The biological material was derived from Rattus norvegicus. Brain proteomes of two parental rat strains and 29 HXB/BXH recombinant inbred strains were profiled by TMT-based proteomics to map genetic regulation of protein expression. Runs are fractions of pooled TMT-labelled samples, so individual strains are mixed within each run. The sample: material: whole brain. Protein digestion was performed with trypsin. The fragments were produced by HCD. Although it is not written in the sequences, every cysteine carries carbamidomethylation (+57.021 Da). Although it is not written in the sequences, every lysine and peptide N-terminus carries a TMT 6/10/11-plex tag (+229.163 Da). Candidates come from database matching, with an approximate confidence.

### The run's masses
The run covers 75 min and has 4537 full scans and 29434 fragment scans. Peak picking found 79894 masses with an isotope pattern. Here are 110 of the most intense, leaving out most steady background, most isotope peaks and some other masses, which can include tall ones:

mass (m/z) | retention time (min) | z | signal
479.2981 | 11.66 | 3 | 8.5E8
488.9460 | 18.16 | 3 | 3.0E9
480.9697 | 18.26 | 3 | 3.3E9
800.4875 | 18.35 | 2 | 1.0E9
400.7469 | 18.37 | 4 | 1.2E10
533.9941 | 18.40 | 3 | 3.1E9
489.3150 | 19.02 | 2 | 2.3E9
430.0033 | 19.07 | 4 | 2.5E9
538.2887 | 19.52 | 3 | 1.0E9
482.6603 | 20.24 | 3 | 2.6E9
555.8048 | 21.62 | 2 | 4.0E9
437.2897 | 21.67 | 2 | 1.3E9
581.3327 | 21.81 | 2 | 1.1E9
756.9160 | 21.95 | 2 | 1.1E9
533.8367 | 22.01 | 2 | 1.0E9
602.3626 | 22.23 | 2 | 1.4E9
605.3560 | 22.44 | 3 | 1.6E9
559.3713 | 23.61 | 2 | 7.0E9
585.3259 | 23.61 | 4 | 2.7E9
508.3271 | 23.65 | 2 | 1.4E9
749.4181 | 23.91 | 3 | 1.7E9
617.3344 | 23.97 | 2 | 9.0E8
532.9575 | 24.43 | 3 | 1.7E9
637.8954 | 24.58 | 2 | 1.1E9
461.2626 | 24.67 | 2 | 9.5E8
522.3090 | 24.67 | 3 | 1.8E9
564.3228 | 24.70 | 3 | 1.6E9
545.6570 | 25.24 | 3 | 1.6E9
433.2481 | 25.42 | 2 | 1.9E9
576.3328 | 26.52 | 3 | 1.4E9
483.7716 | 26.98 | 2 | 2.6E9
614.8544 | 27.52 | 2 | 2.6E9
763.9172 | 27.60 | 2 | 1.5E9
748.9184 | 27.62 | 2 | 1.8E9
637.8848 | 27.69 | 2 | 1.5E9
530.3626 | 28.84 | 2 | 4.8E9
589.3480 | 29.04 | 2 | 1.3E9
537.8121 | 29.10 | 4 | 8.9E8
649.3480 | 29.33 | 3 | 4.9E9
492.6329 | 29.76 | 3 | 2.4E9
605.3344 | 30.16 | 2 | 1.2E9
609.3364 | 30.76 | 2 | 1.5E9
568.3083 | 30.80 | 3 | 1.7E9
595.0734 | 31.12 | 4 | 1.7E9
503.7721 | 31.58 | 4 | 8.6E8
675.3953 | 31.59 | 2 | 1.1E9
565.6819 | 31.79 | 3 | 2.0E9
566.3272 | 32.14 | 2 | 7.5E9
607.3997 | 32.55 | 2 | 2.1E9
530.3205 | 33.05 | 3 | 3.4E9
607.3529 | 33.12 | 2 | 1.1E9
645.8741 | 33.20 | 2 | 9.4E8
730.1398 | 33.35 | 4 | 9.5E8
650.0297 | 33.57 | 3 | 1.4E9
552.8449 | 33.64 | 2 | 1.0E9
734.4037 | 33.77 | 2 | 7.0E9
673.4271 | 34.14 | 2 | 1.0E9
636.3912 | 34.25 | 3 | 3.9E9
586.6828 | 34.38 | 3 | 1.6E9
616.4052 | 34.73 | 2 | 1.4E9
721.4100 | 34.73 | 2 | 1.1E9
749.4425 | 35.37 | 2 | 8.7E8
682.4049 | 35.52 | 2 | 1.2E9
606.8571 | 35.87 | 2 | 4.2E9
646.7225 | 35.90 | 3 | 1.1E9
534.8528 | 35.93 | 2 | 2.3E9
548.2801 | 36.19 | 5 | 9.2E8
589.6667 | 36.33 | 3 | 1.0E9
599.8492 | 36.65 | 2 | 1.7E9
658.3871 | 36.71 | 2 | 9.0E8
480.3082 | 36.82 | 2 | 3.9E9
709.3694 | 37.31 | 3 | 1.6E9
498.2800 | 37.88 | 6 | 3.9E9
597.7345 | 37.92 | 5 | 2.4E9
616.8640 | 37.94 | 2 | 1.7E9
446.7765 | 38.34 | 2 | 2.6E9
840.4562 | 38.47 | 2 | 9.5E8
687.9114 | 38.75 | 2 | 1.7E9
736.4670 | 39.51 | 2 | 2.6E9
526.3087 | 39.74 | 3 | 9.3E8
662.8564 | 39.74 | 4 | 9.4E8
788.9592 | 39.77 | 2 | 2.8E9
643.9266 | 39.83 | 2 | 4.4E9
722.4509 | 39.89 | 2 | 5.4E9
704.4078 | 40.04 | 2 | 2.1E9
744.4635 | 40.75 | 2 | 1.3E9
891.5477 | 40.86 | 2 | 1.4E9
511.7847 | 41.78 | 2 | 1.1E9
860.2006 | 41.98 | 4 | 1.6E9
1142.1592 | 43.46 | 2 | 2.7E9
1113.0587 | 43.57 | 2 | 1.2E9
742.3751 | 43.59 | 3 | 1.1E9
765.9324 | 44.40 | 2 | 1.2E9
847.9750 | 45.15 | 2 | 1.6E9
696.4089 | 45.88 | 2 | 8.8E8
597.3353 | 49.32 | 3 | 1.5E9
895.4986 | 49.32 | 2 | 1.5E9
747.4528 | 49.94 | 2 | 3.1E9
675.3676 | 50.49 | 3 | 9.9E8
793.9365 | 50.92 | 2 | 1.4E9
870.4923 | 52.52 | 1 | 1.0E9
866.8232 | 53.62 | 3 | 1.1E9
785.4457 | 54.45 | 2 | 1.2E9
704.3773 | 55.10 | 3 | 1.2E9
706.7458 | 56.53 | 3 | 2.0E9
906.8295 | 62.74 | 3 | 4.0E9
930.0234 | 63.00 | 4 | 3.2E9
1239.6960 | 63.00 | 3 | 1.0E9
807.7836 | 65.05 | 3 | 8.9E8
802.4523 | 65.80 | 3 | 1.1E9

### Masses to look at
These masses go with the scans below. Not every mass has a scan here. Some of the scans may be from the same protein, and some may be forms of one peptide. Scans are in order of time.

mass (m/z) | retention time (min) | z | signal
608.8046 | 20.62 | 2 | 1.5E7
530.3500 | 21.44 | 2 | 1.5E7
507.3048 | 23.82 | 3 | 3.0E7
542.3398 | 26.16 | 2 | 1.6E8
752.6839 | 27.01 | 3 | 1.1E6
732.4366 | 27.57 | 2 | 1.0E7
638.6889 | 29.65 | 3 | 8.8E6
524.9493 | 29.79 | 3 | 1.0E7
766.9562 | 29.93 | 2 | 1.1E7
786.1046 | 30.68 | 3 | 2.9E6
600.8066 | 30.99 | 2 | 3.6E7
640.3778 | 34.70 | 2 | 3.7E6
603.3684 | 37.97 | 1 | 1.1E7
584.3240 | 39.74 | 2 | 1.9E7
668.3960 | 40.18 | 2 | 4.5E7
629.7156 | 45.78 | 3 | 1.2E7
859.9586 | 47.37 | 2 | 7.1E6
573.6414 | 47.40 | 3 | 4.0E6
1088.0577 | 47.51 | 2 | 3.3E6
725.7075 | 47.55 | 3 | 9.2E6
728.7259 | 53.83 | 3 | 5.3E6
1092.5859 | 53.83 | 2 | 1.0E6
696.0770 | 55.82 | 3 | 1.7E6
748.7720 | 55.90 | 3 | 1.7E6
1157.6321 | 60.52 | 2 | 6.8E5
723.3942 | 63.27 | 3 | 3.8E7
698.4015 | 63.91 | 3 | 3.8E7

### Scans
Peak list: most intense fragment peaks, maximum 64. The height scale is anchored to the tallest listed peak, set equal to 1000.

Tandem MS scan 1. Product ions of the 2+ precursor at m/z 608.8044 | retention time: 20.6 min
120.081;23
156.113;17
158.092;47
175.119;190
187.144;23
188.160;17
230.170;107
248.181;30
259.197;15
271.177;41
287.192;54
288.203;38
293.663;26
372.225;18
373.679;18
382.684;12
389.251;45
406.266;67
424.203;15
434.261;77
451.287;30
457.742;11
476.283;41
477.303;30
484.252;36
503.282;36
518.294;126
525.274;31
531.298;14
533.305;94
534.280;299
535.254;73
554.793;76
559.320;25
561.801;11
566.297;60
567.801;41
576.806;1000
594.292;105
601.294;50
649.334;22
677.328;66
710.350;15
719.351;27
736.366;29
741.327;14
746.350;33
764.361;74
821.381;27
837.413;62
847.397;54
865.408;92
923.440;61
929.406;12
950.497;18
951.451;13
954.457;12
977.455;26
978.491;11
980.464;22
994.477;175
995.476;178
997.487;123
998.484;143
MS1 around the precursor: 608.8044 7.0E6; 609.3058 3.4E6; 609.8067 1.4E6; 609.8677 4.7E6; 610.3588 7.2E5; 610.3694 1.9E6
Peptide: GFCM(ox)STLR (firm)
Peaks accounted for:
175.119: y1
288.203: y2
389.251: y3
476.283: y4
287.192: b1
434.261: b2
594.292: b3
741.327: b4
929.406: b6
158.092: y1-NH3
271.177: y2-NH3
372.225: y3-NH3
559.320: y5-CH4SO
719.351: y6-CH4SO
677.328: b4-CH4SO
764.361: b5-CH4SO
865.408: b6-CH4SO
978.491: b7-CH4SO
259.197: a1
406.266: a2
566.297: a3
576.806: prec-CH4SO^2+
120.081: imm F
230.170: tag ion

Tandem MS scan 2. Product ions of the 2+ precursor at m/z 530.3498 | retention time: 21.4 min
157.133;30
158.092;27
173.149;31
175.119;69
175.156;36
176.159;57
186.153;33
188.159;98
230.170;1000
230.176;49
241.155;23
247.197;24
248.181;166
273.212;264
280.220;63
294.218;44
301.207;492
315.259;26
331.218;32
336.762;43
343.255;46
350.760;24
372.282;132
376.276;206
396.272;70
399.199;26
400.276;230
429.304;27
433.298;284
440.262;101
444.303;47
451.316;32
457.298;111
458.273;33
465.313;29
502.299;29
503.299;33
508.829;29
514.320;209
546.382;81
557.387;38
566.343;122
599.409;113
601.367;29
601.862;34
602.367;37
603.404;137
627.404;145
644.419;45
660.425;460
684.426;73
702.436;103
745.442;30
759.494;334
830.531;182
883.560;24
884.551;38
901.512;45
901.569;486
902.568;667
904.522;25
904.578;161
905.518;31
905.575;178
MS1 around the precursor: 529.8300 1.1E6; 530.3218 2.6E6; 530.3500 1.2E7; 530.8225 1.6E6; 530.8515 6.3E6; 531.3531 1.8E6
Peptide: AVGGLGK (firm)
Peaks accounted for:
376.276: y1
433.298: y2
546.382: y3
603.404: y4
660.425: y5
759.494: y6
301.207: b1
400.276: b2
457.298: b3
514.320: b4
627.404: b5
684.426: b6
273.212: a1
372.282: a2
429.304: a3
599.409: a5
230.170: tag ion

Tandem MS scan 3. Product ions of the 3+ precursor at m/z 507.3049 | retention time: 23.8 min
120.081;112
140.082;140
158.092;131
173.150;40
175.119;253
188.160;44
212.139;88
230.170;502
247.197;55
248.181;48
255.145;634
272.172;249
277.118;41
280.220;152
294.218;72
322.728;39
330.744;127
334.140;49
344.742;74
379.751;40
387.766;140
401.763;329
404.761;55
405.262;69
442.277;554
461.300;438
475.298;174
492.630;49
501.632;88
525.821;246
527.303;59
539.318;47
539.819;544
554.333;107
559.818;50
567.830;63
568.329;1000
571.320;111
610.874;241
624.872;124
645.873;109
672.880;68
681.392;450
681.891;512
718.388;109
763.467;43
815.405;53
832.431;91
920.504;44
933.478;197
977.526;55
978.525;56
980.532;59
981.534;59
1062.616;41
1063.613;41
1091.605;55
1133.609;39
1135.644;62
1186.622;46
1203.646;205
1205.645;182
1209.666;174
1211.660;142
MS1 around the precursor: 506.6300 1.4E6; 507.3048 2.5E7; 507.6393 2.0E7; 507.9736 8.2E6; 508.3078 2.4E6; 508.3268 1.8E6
Peptide: KTNFEGLPR (firm)
Peaks accounted for:
175.119: y1
272.172: y2
442.277: y4
571.320: y5
718.388: y6
832.431: y7
933.478: y8
294.218: b1^2+
344.742: b2^2+
401.763: b3^2+
475.298: b4^2+
539.819: b5^2+
1135.644: b6
568.329: b6^2+
624.872: b7^2+
158.092: y1-NH3
255.145: y2-NH3
815.405: y7-NH3
559.818: b6-NH3^2+
501.632: prec-NH3^3+
277.118: internal-FE
334.140: internal-FEG
120.081: imm F
230.170: tag ion

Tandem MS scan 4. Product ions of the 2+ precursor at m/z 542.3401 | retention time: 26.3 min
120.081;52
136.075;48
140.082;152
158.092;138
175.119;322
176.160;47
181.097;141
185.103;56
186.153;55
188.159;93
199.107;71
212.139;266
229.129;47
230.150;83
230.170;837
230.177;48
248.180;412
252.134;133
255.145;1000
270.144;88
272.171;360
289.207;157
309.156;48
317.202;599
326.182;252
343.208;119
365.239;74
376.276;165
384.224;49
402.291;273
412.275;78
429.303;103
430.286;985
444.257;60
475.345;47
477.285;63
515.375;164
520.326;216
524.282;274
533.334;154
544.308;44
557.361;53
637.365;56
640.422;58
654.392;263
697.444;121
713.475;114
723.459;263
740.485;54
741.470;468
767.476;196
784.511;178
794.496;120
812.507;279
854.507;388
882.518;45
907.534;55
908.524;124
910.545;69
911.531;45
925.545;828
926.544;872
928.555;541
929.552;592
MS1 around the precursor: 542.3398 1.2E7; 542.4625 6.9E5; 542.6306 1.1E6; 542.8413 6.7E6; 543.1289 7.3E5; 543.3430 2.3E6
Peptide: SILPTAPR (firm)
Peaks accounted for:
175.119: y1
272.171: y2
343.208: y3
444.257: y4
654.392: y6
767.476: y7
317.202: b1
430.286: b2
640.422: b4
741.470: b5
812.507: b6
158.092: y1-NH3
255.145: y2-NH3
326.182: y3-NH3
524.282: y5-NH3
637.365: y6-NH3
412.275: b2-H2O
723.459: b5-H2O
794.496: b6-H2O
289.207: a1
402.291: a2
515.375: a3
713.475: a5
784.511: a6
533.334: prec-H2O^2+
181.097: internal-PT-H2O
199.107: internal-PT
252.134: internal-PTA-H2O
270.144: internal-PTA
230.170: tag ion

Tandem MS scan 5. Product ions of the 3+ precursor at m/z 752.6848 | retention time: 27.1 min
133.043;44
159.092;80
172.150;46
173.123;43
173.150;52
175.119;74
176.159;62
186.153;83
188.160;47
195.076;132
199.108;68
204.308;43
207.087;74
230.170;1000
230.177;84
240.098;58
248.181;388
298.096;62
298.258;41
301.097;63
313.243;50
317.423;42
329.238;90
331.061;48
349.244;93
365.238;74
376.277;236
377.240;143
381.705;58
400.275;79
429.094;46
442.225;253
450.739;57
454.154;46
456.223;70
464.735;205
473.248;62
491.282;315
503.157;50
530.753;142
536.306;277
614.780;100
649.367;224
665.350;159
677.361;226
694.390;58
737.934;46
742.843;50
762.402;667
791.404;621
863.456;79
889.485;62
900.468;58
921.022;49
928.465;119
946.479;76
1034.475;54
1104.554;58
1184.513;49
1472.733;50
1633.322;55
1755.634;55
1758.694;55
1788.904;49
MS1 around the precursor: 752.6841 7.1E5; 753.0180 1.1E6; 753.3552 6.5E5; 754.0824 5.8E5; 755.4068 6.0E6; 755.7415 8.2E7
Peptide: FNWNHCGTM(ox)TPECK (firm)
Peaks accounted for:
376.277: y1
536.306: y2
665.350: y3
762.402: y4
381.705: y4^2+
863.456: y5
377.240: b1
491.282: b2
677.361: b3
791.404: b4
928.465: b5
464.735: b5^2+
1104.554: y8-CH4SO
456.223: b5-NH3^2+
614.780: b8-H2O^2+
349.244: a1
649.367: a3
900.468: a5
199.108: internal-TP
298.096: internal-HC
133.043: imm C(cam)
159.092: imm W
230.170: tag ion

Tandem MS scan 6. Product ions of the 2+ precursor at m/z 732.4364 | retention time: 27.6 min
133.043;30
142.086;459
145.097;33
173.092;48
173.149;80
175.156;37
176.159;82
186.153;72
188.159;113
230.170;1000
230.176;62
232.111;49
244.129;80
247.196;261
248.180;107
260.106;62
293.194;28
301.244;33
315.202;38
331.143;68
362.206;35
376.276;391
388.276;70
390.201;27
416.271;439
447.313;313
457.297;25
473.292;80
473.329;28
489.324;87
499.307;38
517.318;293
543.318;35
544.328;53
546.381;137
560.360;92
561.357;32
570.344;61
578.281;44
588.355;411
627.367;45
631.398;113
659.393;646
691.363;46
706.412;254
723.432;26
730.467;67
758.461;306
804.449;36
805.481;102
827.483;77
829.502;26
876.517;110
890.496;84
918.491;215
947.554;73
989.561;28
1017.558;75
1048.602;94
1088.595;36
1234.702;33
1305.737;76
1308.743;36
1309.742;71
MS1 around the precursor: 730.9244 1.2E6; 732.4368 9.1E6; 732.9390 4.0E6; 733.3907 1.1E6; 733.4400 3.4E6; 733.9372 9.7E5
Peptide: VQTSIAVCK (speculative)
Peaks accounted for:
376.276: y1
706.412: y4
457.297: b2
758.461: b5
829.502: b6
1088.595: b8
989.561: y7-H2O
627.367: b4-H2O
301.244: a1
730.467: a5
723.432: prec-H2O^2+
133.043: imm C(cam)
230.170: tag ion
Likely co-fragmented peptide: CSTILVQGK (2+, m/z 732.44): y3 561.357, b3 578.281, b4 691.363, b5 804.449

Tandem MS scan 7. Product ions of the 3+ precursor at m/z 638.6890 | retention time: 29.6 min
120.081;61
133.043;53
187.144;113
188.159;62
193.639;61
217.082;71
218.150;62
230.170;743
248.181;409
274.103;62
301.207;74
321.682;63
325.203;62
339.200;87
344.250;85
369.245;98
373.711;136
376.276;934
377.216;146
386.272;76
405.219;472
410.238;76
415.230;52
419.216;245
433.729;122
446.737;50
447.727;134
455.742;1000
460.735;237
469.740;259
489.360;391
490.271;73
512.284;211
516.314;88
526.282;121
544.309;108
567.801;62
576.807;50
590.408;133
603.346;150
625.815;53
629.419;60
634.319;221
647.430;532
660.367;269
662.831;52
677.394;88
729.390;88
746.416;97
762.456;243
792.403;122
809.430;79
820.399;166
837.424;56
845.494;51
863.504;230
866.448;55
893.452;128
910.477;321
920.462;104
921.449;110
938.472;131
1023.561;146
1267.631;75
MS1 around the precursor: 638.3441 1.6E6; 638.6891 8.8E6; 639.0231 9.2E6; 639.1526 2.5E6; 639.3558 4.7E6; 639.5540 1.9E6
Peptide: RFSGCTLTDGTLK (firm)
Peaks accounted for:
376.276: y1
489.360: y2
590.408: y3
647.430: y4
762.456: y5
863.504: y6
386.272: b1
193.639: b1^2+
677.394: b4
339.200: b4^2+
837.424: b5
419.216: b5^2+
938.472: b6
469.740: b6^2+
526.282: b7^2+
576.807: b8^2+
1267.631: b9
634.319: b9^2+
662.831: b10^2+
629.419: y4-H2O
845.494: y6-H2O
516.314: b2-NH3
603.346: b3-NH3
660.367: b4-NH3
820.399: b5-NH3
920.462: b6-H2O
921.449: b6-NH3
460.735: b6-H2O^2+
567.801: b8-H2O^2+
809.430: a5
910.477: a6
217.082: internal-TD
274.103: internal-TDG
120.081: imm F
133.043: imm C(cam)
230.170: tag ion

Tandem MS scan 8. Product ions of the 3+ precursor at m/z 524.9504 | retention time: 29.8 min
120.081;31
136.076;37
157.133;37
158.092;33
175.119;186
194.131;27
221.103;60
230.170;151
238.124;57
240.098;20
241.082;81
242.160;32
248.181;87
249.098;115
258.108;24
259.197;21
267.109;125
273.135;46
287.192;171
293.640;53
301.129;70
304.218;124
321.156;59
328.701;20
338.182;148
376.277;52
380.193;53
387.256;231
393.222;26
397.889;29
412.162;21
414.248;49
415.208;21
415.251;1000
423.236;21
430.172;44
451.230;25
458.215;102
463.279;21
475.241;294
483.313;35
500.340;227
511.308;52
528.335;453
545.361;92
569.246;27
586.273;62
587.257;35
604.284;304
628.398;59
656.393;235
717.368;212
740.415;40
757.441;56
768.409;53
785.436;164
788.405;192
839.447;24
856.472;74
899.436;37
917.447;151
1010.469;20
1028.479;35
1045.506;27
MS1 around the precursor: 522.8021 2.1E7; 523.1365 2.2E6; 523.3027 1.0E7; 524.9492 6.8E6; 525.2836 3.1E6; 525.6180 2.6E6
Peptide: GQLQEAIEHYR (firm)
Peaks accounted for:
175.119: y1
338.182: y2
475.241: y3
238.124: y3^2+
604.284: y4
717.368: y5
788.405: y6
917.447: y7
1045.506: y8
287.192: b1
415.251: b2
528.335: b3
656.393: b4
785.436: b5
856.472: b6
158.092: y1-NH3
321.156: y2-NH3
458.215: y3-NH3
586.273: y4-H2O
587.257: y4-NH3
293.640: y4-H2O^2+
899.436: y7-H2O
1028.479: y8-NH3
511.308: b3-NH3
768.409: b5-NH3
839.447: b6-NH3
259.197: a1
387.256: a2
500.340: a3
628.398: a4
757.441: a5
240.098: internal-QE-H2O
249.098: internal-EH-H2O
258.108: internal-QE
267.109: internal-EH
273.135: internal-HY-CO
301.129: internal-HY
380.193: internal-IEH
412.162: internal-EHY-H2O
430.172: internal-EHY
451.230: internal-AIEH
136.076: imm Y
230.170: tag ion

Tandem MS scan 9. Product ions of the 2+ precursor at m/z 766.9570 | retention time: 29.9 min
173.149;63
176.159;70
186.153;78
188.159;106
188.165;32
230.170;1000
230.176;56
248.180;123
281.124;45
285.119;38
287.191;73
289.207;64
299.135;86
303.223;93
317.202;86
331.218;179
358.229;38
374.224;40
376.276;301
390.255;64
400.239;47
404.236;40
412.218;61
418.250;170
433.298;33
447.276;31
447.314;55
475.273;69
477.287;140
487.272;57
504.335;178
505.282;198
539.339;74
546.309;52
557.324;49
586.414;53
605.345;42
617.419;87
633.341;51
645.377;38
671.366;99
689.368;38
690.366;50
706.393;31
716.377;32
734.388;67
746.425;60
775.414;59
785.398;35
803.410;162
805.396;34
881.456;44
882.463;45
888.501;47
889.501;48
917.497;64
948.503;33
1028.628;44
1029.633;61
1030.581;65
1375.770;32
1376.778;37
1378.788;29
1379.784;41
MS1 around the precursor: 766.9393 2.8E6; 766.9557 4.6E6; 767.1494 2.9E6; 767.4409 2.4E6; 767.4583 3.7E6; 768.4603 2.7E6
Peptide: TSSPSNLLGAK (firm)
Peaks accounted for:
376.276: y1
447.314: y2
504.335: y3
617.419: y4
1028.628: y8
331.218: b1
418.250: b2
505.282: b3
689.368: b5
803.410: b6
400.239: b2-H2O
487.272: b3-H2O
785.398: b6-H2O
303.223: a1
390.255: a2
477.287: a3
775.414: a6
281.124: internal-PSN-H2O
299.135: internal-PSN
412.218: internal-PSNL
230.170: tag ion

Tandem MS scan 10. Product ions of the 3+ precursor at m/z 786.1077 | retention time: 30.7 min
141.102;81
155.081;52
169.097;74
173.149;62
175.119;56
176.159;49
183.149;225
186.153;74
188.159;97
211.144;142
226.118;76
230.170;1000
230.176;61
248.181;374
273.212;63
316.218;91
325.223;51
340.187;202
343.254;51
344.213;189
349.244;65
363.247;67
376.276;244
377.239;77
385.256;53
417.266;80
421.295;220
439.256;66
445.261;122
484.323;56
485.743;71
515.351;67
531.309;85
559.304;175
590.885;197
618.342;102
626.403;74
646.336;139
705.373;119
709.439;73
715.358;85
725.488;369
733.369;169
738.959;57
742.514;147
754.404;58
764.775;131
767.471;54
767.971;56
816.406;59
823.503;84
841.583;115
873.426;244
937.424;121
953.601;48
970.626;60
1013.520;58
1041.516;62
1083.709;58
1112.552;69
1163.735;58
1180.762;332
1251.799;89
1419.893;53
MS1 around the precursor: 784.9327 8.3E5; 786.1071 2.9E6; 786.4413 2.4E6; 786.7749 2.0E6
Peptide: NTNSSM(ox)GPAAPLEVPLRK (firm)
Peaks accounted for:
376.276: y1
742.514: y4
841.583: y5
421.295: y5^2+
970.626: y6
1083.709: y7
1180.762: y8
590.885: y8^2+
1251.799: y9
626.403: y9^2+
1419.893: y11
738.959: y12^2+
344.213: b1
445.261: b2
559.304: b3
646.336: b4
733.369: b5
937.424: b7
515.351: y2-NH3
725.488: y4-NH3
363.247: y4-NH3^2+
953.601: y6-NH3
1163.735: y8-NH3
715.358: b5-H2O
816.406: b6-CH4SO
873.426: b7-CH4SO
1041.516: b9-CH4SO
1112.552: b10-CH4SO
316.218: a1
417.266: a2
531.309: a3
618.342: a4
705.373: a5
764.775: prec-CH4SO^3+
141.102: internal-PA-CO
155.081: internal-GP
169.097: internal-PA
183.149: internal-PL-CO
211.144: internal-PL
226.118: internal-GPA
340.187: internal-PLE
439.256: internal-PLEV
230.170: tag ion

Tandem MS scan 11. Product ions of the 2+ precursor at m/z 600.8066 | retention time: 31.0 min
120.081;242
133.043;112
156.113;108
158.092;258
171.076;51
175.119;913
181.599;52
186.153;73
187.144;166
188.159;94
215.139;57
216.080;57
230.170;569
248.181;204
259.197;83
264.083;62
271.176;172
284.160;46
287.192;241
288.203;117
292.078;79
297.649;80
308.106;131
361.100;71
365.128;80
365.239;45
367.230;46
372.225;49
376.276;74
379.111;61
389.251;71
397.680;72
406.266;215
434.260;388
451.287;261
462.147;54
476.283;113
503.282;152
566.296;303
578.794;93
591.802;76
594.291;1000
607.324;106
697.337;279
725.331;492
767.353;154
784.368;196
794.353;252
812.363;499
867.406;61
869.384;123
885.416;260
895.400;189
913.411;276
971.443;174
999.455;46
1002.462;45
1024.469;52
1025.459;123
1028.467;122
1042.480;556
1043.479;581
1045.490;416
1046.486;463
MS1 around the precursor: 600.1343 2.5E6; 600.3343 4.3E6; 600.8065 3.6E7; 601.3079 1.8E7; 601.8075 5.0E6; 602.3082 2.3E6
Against scan 1, the neutral mass is about 16.00 Da lighter. Shared peaks include scan 1's b1, b2, b3, y1, y2, y3 and y4. Shifted by that mass: scan 1's b4 to 725.331, b6 to 913.411.
Peptide: GFCMSTLR (firm)
Peaks accounted for:
175.119: y1
288.203: y2
389.251: y3
476.283: y4
607.324: y5
767.353: y6
287.192: b1
434.260: b2
594.291: b3
725.331: b4
812.363: b5
913.411: b6
158.092: y1-NH3
271.176: y2-NH3
372.225: y3-NH3
794.353: b5-H2O
895.400: b6-H2O
259.197: a1
406.266: a2
566.296: a3
697.337: a4
784.368: a5
885.416: a6
591.802: prec-H2O^2+
187.144: internal-TL-CO
215.139: internal-TL
264.083: internal-CM-CO
292.078: internal-CM
308.106: internal-FC
361.100: internal-CMS-H2O
379.111: internal-CMS
120.081: imm F
133.043: imm C(cam)
230.170: tag ion

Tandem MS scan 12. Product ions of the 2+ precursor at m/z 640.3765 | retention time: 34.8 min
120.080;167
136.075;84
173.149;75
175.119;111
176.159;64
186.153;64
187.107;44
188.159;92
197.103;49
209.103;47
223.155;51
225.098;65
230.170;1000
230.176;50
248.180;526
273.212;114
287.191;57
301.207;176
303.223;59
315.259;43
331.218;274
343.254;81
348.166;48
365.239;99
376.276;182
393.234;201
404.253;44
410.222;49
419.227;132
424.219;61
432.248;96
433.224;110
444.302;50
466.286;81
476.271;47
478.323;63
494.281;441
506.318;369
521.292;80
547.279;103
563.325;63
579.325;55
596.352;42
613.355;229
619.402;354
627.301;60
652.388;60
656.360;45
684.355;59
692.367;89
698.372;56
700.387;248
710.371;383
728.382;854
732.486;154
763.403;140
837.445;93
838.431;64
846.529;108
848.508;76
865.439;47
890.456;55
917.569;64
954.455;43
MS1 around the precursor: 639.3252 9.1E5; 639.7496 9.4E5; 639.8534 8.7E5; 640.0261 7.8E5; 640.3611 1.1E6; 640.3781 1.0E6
Peptide: AMPVFEK (good)
Peaks accounted for:
376.276: y1
652.388: y3
848.508: y5
301.207: b1
432.248: b2
273.212: a1
404.253: a2
120.080: imm F
230.170: tag ion

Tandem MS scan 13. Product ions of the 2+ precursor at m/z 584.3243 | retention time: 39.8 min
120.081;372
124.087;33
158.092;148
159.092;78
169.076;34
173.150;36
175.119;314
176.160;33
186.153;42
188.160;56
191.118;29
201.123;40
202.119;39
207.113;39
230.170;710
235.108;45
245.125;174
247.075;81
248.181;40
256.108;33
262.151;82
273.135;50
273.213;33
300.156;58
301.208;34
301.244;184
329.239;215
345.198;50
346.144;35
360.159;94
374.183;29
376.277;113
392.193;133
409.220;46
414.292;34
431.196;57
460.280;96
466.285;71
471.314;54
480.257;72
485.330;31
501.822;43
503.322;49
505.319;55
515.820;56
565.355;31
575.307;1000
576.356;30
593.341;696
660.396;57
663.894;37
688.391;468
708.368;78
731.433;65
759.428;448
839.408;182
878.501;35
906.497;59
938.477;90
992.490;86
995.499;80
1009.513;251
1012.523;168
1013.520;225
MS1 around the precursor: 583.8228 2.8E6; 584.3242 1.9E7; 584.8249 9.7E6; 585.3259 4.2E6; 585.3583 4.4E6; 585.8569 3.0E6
Peptide: VMDLAFSR (firm)
Peaks accounted for:
175.119: y1
262.151: y2
409.220: y3
480.257: y4
593.341: y5
708.368: y6
839.408: y7
329.239: b1
460.280: b2
575.307: b3
688.391: b4
759.428: b5
906.497: b6
158.092: y1-NH3
245.125: y2-NH3
392.193: y3-NH3
301.244: a1
660.396: a4
731.433: a5
878.501: a6
207.113: internal-FS-CO
235.108: internal-FS
247.075: internal-MD
300.156: internal-DLA
360.159: internal-MDL
431.196: internal-MDLA
120.081: imm F
230.170: tag ion

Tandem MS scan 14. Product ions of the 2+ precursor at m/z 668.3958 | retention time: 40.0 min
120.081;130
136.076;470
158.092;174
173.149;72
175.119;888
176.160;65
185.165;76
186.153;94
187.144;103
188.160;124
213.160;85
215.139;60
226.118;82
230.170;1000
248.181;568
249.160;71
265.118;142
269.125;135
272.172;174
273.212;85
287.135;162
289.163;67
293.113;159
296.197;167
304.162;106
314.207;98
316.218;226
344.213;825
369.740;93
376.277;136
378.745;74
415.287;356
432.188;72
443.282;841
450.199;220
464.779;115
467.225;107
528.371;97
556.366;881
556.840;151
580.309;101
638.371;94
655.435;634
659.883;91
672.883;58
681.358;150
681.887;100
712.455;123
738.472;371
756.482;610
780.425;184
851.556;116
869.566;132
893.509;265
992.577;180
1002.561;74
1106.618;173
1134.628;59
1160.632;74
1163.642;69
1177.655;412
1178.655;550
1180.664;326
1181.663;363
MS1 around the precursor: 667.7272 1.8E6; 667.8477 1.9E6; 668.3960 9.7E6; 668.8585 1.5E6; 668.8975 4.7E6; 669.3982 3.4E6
Peptide: NVLVTLYER (firm)
Peaks accounted for:
175.119: y1
304.162: y2
467.225: y3
580.309: y4
681.358: y5
780.425: y6
893.509: y7
992.577: y8
344.213: b1
443.282: b2
556.366: b3
655.435: b4
756.482: b5
869.566: b6
158.092: y1-NH3
287.135: y2-NH3
450.199: y3-NH3
738.472: b5-H2O
851.556: b6-H2O
316.218: a1
415.287: a2
528.371: a3
659.883: prec-NH3^2+
185.165: internal-VL-CO
187.144: internal-TL-CO
213.160: internal-VL
215.139: internal-TL
265.118: internal-YE-CO
293.113: internal-YE
296.197: internal-LVT-H2O
314.207: internal-LVT
136.076: imm Y
230.170: tag ion

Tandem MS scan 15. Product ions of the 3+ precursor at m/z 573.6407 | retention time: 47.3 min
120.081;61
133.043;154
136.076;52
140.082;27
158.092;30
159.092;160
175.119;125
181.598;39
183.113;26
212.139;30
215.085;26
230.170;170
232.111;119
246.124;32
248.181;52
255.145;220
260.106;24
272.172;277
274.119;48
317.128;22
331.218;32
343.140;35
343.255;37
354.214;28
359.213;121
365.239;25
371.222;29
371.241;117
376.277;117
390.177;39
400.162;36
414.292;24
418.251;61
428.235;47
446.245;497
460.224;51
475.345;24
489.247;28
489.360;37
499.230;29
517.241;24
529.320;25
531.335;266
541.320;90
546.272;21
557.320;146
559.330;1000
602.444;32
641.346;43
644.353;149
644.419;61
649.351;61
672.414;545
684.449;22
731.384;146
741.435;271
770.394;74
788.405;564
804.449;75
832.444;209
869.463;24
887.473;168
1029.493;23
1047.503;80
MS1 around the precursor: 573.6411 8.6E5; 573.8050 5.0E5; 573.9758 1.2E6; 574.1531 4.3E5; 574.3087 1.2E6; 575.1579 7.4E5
Peptide: ESIICVGSSWVPR (firm)
Peaks accounted for:
175.119: y1
272.172: y2
371.241: y3
557.320: y4
644.353: y5
731.384: y6
788.405: y7
887.473: y8
1047.503: y9
359.213: b1
446.245: b2
559.330: b3
672.414: b4
832.444: b5
158.092: y1-NH3
255.145: y2-NH3
354.214: y3-NH3
770.394: y7-H2O
869.463: y8-H2O
1029.493: y9-H2O
428.235: b2-H2O
541.320: b3-H2O
331.218: a1
418.251: a2
531.335: a3
644.419: a4
804.449: a5
232.111: internal-CV-CO
246.124: internal-SW-CO
260.106: internal-CV
274.119: internal-SW
317.128: internal-CVG
133.043: imm C(cam)
159.092: imm W
230.170: tag ion

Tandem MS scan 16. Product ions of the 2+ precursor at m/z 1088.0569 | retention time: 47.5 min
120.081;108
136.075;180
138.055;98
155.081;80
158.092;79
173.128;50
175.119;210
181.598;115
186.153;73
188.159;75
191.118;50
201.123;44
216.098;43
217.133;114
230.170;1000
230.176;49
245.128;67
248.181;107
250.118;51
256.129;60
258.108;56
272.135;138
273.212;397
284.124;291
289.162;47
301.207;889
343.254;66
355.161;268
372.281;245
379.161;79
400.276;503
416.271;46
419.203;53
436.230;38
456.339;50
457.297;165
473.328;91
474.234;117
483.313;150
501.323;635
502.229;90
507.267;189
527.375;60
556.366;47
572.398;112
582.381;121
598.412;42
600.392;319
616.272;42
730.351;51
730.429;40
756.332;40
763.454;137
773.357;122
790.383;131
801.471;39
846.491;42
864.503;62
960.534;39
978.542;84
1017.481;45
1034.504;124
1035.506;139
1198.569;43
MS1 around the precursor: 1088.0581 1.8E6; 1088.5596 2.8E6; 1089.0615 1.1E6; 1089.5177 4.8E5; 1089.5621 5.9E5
Peptide: AVTVYTNYPFPGEAFNR (firm)
Peaks accounted for:
175.119: y1
289.162: y2
436.230: y3
507.267: y4
790.383: y7
1034.504: y9
301.207: b1
400.276: b2
501.323: b3
600.392: b4
763.454: b5
864.503: b6
978.542: b7
158.092: y1-NH3
272.135: y2-NH3
419.203: y3-NH3
773.357: y7-NH3
1017.481: y9-NH3
483.313: b3-H2O
582.381: b4-H2O
846.491: b6-H2O
960.534: b7-H2O
273.212: a1
372.281: a2
473.328: a3
572.398: a4
155.081: internal-PG
173.128: internal-VT-CO
201.123: internal-VT
216.098: internal-TN
217.133: internal-PF-CO
245.128: internal-PF
258.108: internal-GEA
284.124: internal-PGE
355.161: internal-PGEA
379.161: internal-YTN
502.229: internal-PGEAF
616.272: internal-PGEAFN
120.081: imm F
136.075: imm Y
230.170: tag ion
1035.506: y9 13C

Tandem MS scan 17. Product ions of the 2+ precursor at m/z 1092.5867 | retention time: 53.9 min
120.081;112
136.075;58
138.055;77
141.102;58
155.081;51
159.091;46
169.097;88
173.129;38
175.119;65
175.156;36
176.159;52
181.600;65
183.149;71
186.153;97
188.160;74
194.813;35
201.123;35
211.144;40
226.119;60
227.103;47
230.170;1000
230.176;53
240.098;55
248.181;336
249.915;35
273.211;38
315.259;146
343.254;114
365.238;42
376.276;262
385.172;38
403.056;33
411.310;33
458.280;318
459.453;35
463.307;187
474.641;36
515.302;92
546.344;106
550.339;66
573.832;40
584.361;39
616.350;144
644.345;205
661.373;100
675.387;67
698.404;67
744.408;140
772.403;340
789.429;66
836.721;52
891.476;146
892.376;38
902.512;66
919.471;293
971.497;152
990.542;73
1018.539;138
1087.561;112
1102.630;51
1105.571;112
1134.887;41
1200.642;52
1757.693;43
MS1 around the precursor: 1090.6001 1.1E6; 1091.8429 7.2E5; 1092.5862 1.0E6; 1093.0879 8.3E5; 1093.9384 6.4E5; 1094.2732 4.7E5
Peptide: LDGEQFVSLLNEM(ox)SK (firm)
Peaks accounted for:
376.276: y1
463.307: y2
343.254: b1
458.280: b2
515.302: b3
644.345: b4
772.403: b5
919.471: b6
1018.539: b7
1105.571: b8
546.344: y3-CH4SO
675.387: y4-CH4SO
789.429: y5-CH4SO
902.512: y6-CH4SO
1102.630: y8-CH4SO
1087.561: b8-H2O
1200.642: b9-H2O
315.259: a1
616.350: a4
744.408: a5
891.476: a6
990.542: a7
120.081: imm F
230.170: tag ion

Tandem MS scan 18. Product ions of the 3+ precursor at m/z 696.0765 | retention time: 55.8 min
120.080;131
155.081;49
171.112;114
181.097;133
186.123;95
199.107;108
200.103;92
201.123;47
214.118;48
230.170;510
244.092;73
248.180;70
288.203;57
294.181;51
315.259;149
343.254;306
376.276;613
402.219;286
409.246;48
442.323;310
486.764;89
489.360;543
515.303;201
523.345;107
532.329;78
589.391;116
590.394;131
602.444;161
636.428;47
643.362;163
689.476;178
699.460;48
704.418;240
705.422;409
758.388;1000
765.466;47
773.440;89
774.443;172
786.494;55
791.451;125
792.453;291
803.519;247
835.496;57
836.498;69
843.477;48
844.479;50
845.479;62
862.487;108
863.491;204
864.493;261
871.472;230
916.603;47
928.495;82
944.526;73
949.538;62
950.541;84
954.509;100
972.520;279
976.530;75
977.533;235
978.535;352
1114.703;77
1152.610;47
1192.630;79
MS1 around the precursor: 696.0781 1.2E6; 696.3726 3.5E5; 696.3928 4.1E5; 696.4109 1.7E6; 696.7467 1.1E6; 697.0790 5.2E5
Peptide: GDLQDLTPTINSLIK (firm)
Peaks accounted for:
376.276: y1
489.360: y2
602.444: y3
689.476: y4
803.519: y5
916.603: y6
1114.703: y8
402.219: b2
515.303: b3
643.362: b4
758.388: b5
871.472: b6
972.520: b7
786.494: y5-NH3
954.509: b7-H2O
1152.610: b9-H2O
843.477: a6
944.526: a7
171.112: internal-TP-CO
181.097: internal-TP-H2O
199.107: internal-TP
201.123: internal-SL
244.092: internal-QD
230.170: tag ion
844.479: a6 13C

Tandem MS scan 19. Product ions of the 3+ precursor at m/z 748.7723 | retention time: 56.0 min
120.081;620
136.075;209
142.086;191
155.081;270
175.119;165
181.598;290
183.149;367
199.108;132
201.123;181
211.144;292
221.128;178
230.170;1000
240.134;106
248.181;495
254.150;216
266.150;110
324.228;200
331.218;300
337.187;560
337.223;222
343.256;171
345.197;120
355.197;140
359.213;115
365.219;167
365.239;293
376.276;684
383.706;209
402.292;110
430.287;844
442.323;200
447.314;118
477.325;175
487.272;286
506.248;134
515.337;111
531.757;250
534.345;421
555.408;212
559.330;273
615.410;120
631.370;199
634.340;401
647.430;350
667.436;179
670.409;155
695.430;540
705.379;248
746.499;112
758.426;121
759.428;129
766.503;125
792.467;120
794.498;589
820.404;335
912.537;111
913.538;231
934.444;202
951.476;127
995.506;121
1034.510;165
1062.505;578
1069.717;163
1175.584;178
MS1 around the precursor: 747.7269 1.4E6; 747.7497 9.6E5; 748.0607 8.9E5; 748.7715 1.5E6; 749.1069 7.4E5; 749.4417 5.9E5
Peptide: EQFADNQIPLLVIGTK (firm)
Peaks accounted for:
376.276: y1
477.325: y2
534.345: y3
647.430: y4
746.499: y5
1069.717: y8
359.213: b1
487.272: b2
634.340: b3
705.379: b4
820.404: b5
934.444: b6
1062.505: b7
1175.584: b8
365.239: y5-NH3^2+
331.218: a1
1034.510: a7
324.228: internal-IPL
120.081: imm F
230.170: tag ion

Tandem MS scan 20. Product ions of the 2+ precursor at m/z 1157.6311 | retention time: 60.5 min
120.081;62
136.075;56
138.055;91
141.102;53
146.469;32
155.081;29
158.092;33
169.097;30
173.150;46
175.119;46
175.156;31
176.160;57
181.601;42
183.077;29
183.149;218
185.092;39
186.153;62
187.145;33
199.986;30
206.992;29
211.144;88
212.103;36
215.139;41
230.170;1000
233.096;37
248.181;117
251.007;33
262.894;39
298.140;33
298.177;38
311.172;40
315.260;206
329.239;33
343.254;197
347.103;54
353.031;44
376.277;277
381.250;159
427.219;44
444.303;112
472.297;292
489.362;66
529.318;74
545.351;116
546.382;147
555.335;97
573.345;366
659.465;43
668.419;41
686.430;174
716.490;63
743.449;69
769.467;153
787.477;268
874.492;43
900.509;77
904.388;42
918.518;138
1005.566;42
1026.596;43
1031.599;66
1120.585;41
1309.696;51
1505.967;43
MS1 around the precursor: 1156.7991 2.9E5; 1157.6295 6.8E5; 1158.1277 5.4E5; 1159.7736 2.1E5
Peptide: IETITMIYDCEGLGLK (firm)
Peaks accounted for:
376.277: y1
489.362: y2
546.382: y3
659.465: y4
716.490: y5
1005.566: y7
1120.585: y8
343.254: b1
472.297: b2
573.345: b3
686.430: b4
787.477: b5
918.518: b6
1031.599: b7
1309.696: b9
555.335: b3-H2O
668.419: b4-H2O
769.467: b5-H2O
900.509: b6-H2O
315.260: a1
444.303: a2
545.351: a3
187.145: internal-TI-CO
215.139: internal-TI
233.096: internal-TM
347.103: internal-CEG
136.075: imm Y
230.170: tag ion

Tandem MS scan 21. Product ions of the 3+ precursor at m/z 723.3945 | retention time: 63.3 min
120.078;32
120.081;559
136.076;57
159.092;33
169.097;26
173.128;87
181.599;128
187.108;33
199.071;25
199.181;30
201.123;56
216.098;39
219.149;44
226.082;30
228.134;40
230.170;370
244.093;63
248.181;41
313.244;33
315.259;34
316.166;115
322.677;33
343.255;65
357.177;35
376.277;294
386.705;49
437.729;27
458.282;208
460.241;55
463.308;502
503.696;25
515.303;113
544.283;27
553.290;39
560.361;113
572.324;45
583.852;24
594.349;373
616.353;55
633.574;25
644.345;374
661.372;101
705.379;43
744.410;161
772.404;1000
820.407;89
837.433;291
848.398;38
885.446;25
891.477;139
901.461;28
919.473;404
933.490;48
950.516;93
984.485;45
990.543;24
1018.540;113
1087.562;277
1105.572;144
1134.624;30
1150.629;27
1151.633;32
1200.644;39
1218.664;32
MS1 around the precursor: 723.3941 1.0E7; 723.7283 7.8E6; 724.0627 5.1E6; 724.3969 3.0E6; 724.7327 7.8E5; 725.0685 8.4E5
Compared with scan 17, this peptide measures about 16.00 Da lighter. The peaks in common include that scan's b3, b4, b5, b6, b7, b8, y1 and y2.
Peptide: LDGEQFVSLLNEMSK (firm)
Peaks accounted for:
376.277: y1
463.308: y2
594.349: y3
837.433: y5
950.516: y6
1150.629: y8
343.255: b1
458.282: b2
515.303: b3
644.345: b4
772.404: b5
919.473: b6
1018.540: b7
1105.572: b8
1218.664: b9
705.379: y4-H2O
820.407: y5-NH3
933.490: y6-NH3
616.353: y9-H2O^2+
901.461: b6-H2O
1087.562: b8-H2O
1200.644: b9-H2O
315.259: a1
744.410: a5
891.477: a6
990.543: a7
169.097: internal-VS-H2O
173.128: internal-SL-CO
187.108: internal-VS
201.123: internal-SL
216.098: internal-NE-CO
226.082: internal-NE-H2O
228.134: internal-LN
244.093: internal-NE
357.177: internal-LNE
120.081: imm F
230.170: tag ion
1151.633: y8 13C

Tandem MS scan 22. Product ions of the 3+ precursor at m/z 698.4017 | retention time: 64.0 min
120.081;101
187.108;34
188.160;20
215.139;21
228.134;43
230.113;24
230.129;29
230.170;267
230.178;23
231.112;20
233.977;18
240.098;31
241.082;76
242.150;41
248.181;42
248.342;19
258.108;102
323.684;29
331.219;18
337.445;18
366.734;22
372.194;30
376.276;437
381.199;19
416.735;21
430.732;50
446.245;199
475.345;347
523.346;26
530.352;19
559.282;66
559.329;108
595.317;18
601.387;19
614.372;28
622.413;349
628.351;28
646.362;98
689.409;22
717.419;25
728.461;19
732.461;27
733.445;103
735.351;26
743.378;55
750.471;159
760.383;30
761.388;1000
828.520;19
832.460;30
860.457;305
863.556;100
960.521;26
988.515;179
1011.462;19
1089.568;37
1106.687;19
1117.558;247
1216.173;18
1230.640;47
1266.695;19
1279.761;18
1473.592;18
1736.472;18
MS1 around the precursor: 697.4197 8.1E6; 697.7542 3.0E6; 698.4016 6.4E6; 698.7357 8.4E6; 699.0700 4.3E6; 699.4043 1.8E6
Peptide: TDLSDVQELLQFVK (firm)
Peaks accounted for:
376.276: y1
475.345: y2
622.413: y3
750.471: y4
863.556: y5
331.219: b1
446.245: b2
559.329: b3
646.362: b4
761.388: b5
860.457: b6
988.515: b7
1117.558: b8
1230.640: b9
732.461: y4-H2O
733.445: y4-NH3
628.351: b4-H2O
743.378: b5-H2O
832.460: a6
960.521: a7
1089.568: a8
228.134: internal-VQ
230.113: internal-QE-CO
240.098: internal-QE-H2O
242.150: internal-LQ
258.108: internal-QE
120.081: imm F
230.170: tag ion

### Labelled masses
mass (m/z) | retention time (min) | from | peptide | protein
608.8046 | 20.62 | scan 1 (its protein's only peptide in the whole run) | GFCM(ox)STLR | Wdr48 (rests on one peptide)
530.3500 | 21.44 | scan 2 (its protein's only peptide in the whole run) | AVGGLGK | DCD of Homo sapiens, a contaminant (rests on one peptide)
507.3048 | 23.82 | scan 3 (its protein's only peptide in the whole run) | KTNFEGLPR | Fsd1l (rests on one peptide)
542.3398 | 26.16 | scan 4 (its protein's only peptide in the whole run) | SILPTAPR | Eif4b (rests on one peptide)
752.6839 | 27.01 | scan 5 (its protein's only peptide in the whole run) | FNWNHCGTM(ox)TPECK | Folr1 (rests on one peptide)
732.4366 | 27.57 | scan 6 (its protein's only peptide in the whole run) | VQTSIAVCK (only a guess) | Ttf2, if the peptide is right (rests on one peptide)
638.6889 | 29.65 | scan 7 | RFSGCTLTDGTLK | Vps53
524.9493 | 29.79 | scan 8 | GQLQEAIEHYR | Ogt
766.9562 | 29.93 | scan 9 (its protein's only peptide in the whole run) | TSSPSNLLGAK | P2ry12 (rests on one peptide)
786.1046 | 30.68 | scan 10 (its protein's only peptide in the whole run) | NTNSSM(ox)GPAAPLEVPLRK | Tdrkh (rests on one peptide)
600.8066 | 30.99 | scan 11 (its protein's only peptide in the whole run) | GFCMSTLR | Wdr48 (rests on one peptide)
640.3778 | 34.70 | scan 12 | AMPVFEK | Fat1
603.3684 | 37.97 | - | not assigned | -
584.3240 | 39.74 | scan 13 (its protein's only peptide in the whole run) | VMDLAFSR | Cyp46a1 (rests on one peptide)
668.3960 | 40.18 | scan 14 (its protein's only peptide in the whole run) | NVLVTLYER | Sparc (rests on one peptide)
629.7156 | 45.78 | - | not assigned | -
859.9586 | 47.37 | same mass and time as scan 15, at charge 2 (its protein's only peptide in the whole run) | ESIICVGSSWVPR | Lgi2 (rests on one peptide)
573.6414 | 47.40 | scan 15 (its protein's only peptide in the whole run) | ESIICVGSSWVPR | Lgi2 (rests on one peptide)
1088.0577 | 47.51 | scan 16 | AVTVYTNYPFPGEAFNR | Agl
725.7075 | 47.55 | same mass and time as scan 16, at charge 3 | AVTVYTNYPFPGEAFNR | Agl
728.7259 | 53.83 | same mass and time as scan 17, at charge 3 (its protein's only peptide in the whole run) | LDGEQFVSLLNEM(ox)SK | Abca8a (rests on one peptide)
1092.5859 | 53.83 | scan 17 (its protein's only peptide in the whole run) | LDGEQFVSLLNEM(ox)SK | Abca8a (rests on one peptide)
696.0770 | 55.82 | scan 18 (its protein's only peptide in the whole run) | GDLQDLTPTINSLIK | Eif2ak4 (rests on one peptide)
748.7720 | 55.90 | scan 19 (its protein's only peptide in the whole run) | EQFADNQIPLLVIGTK | Rabl3 (rests on one peptide)
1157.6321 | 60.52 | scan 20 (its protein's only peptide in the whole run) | IETITMIYDCEGLGLK | Sec14l2 (rests on one peptide)
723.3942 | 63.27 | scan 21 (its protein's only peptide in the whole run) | LDGEQFVSLLNEMSK | Abca8a (rests on one peptide)
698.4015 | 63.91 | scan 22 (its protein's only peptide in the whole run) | TDLSDVQELLQFVK | Poglut1 (rests on one peptide)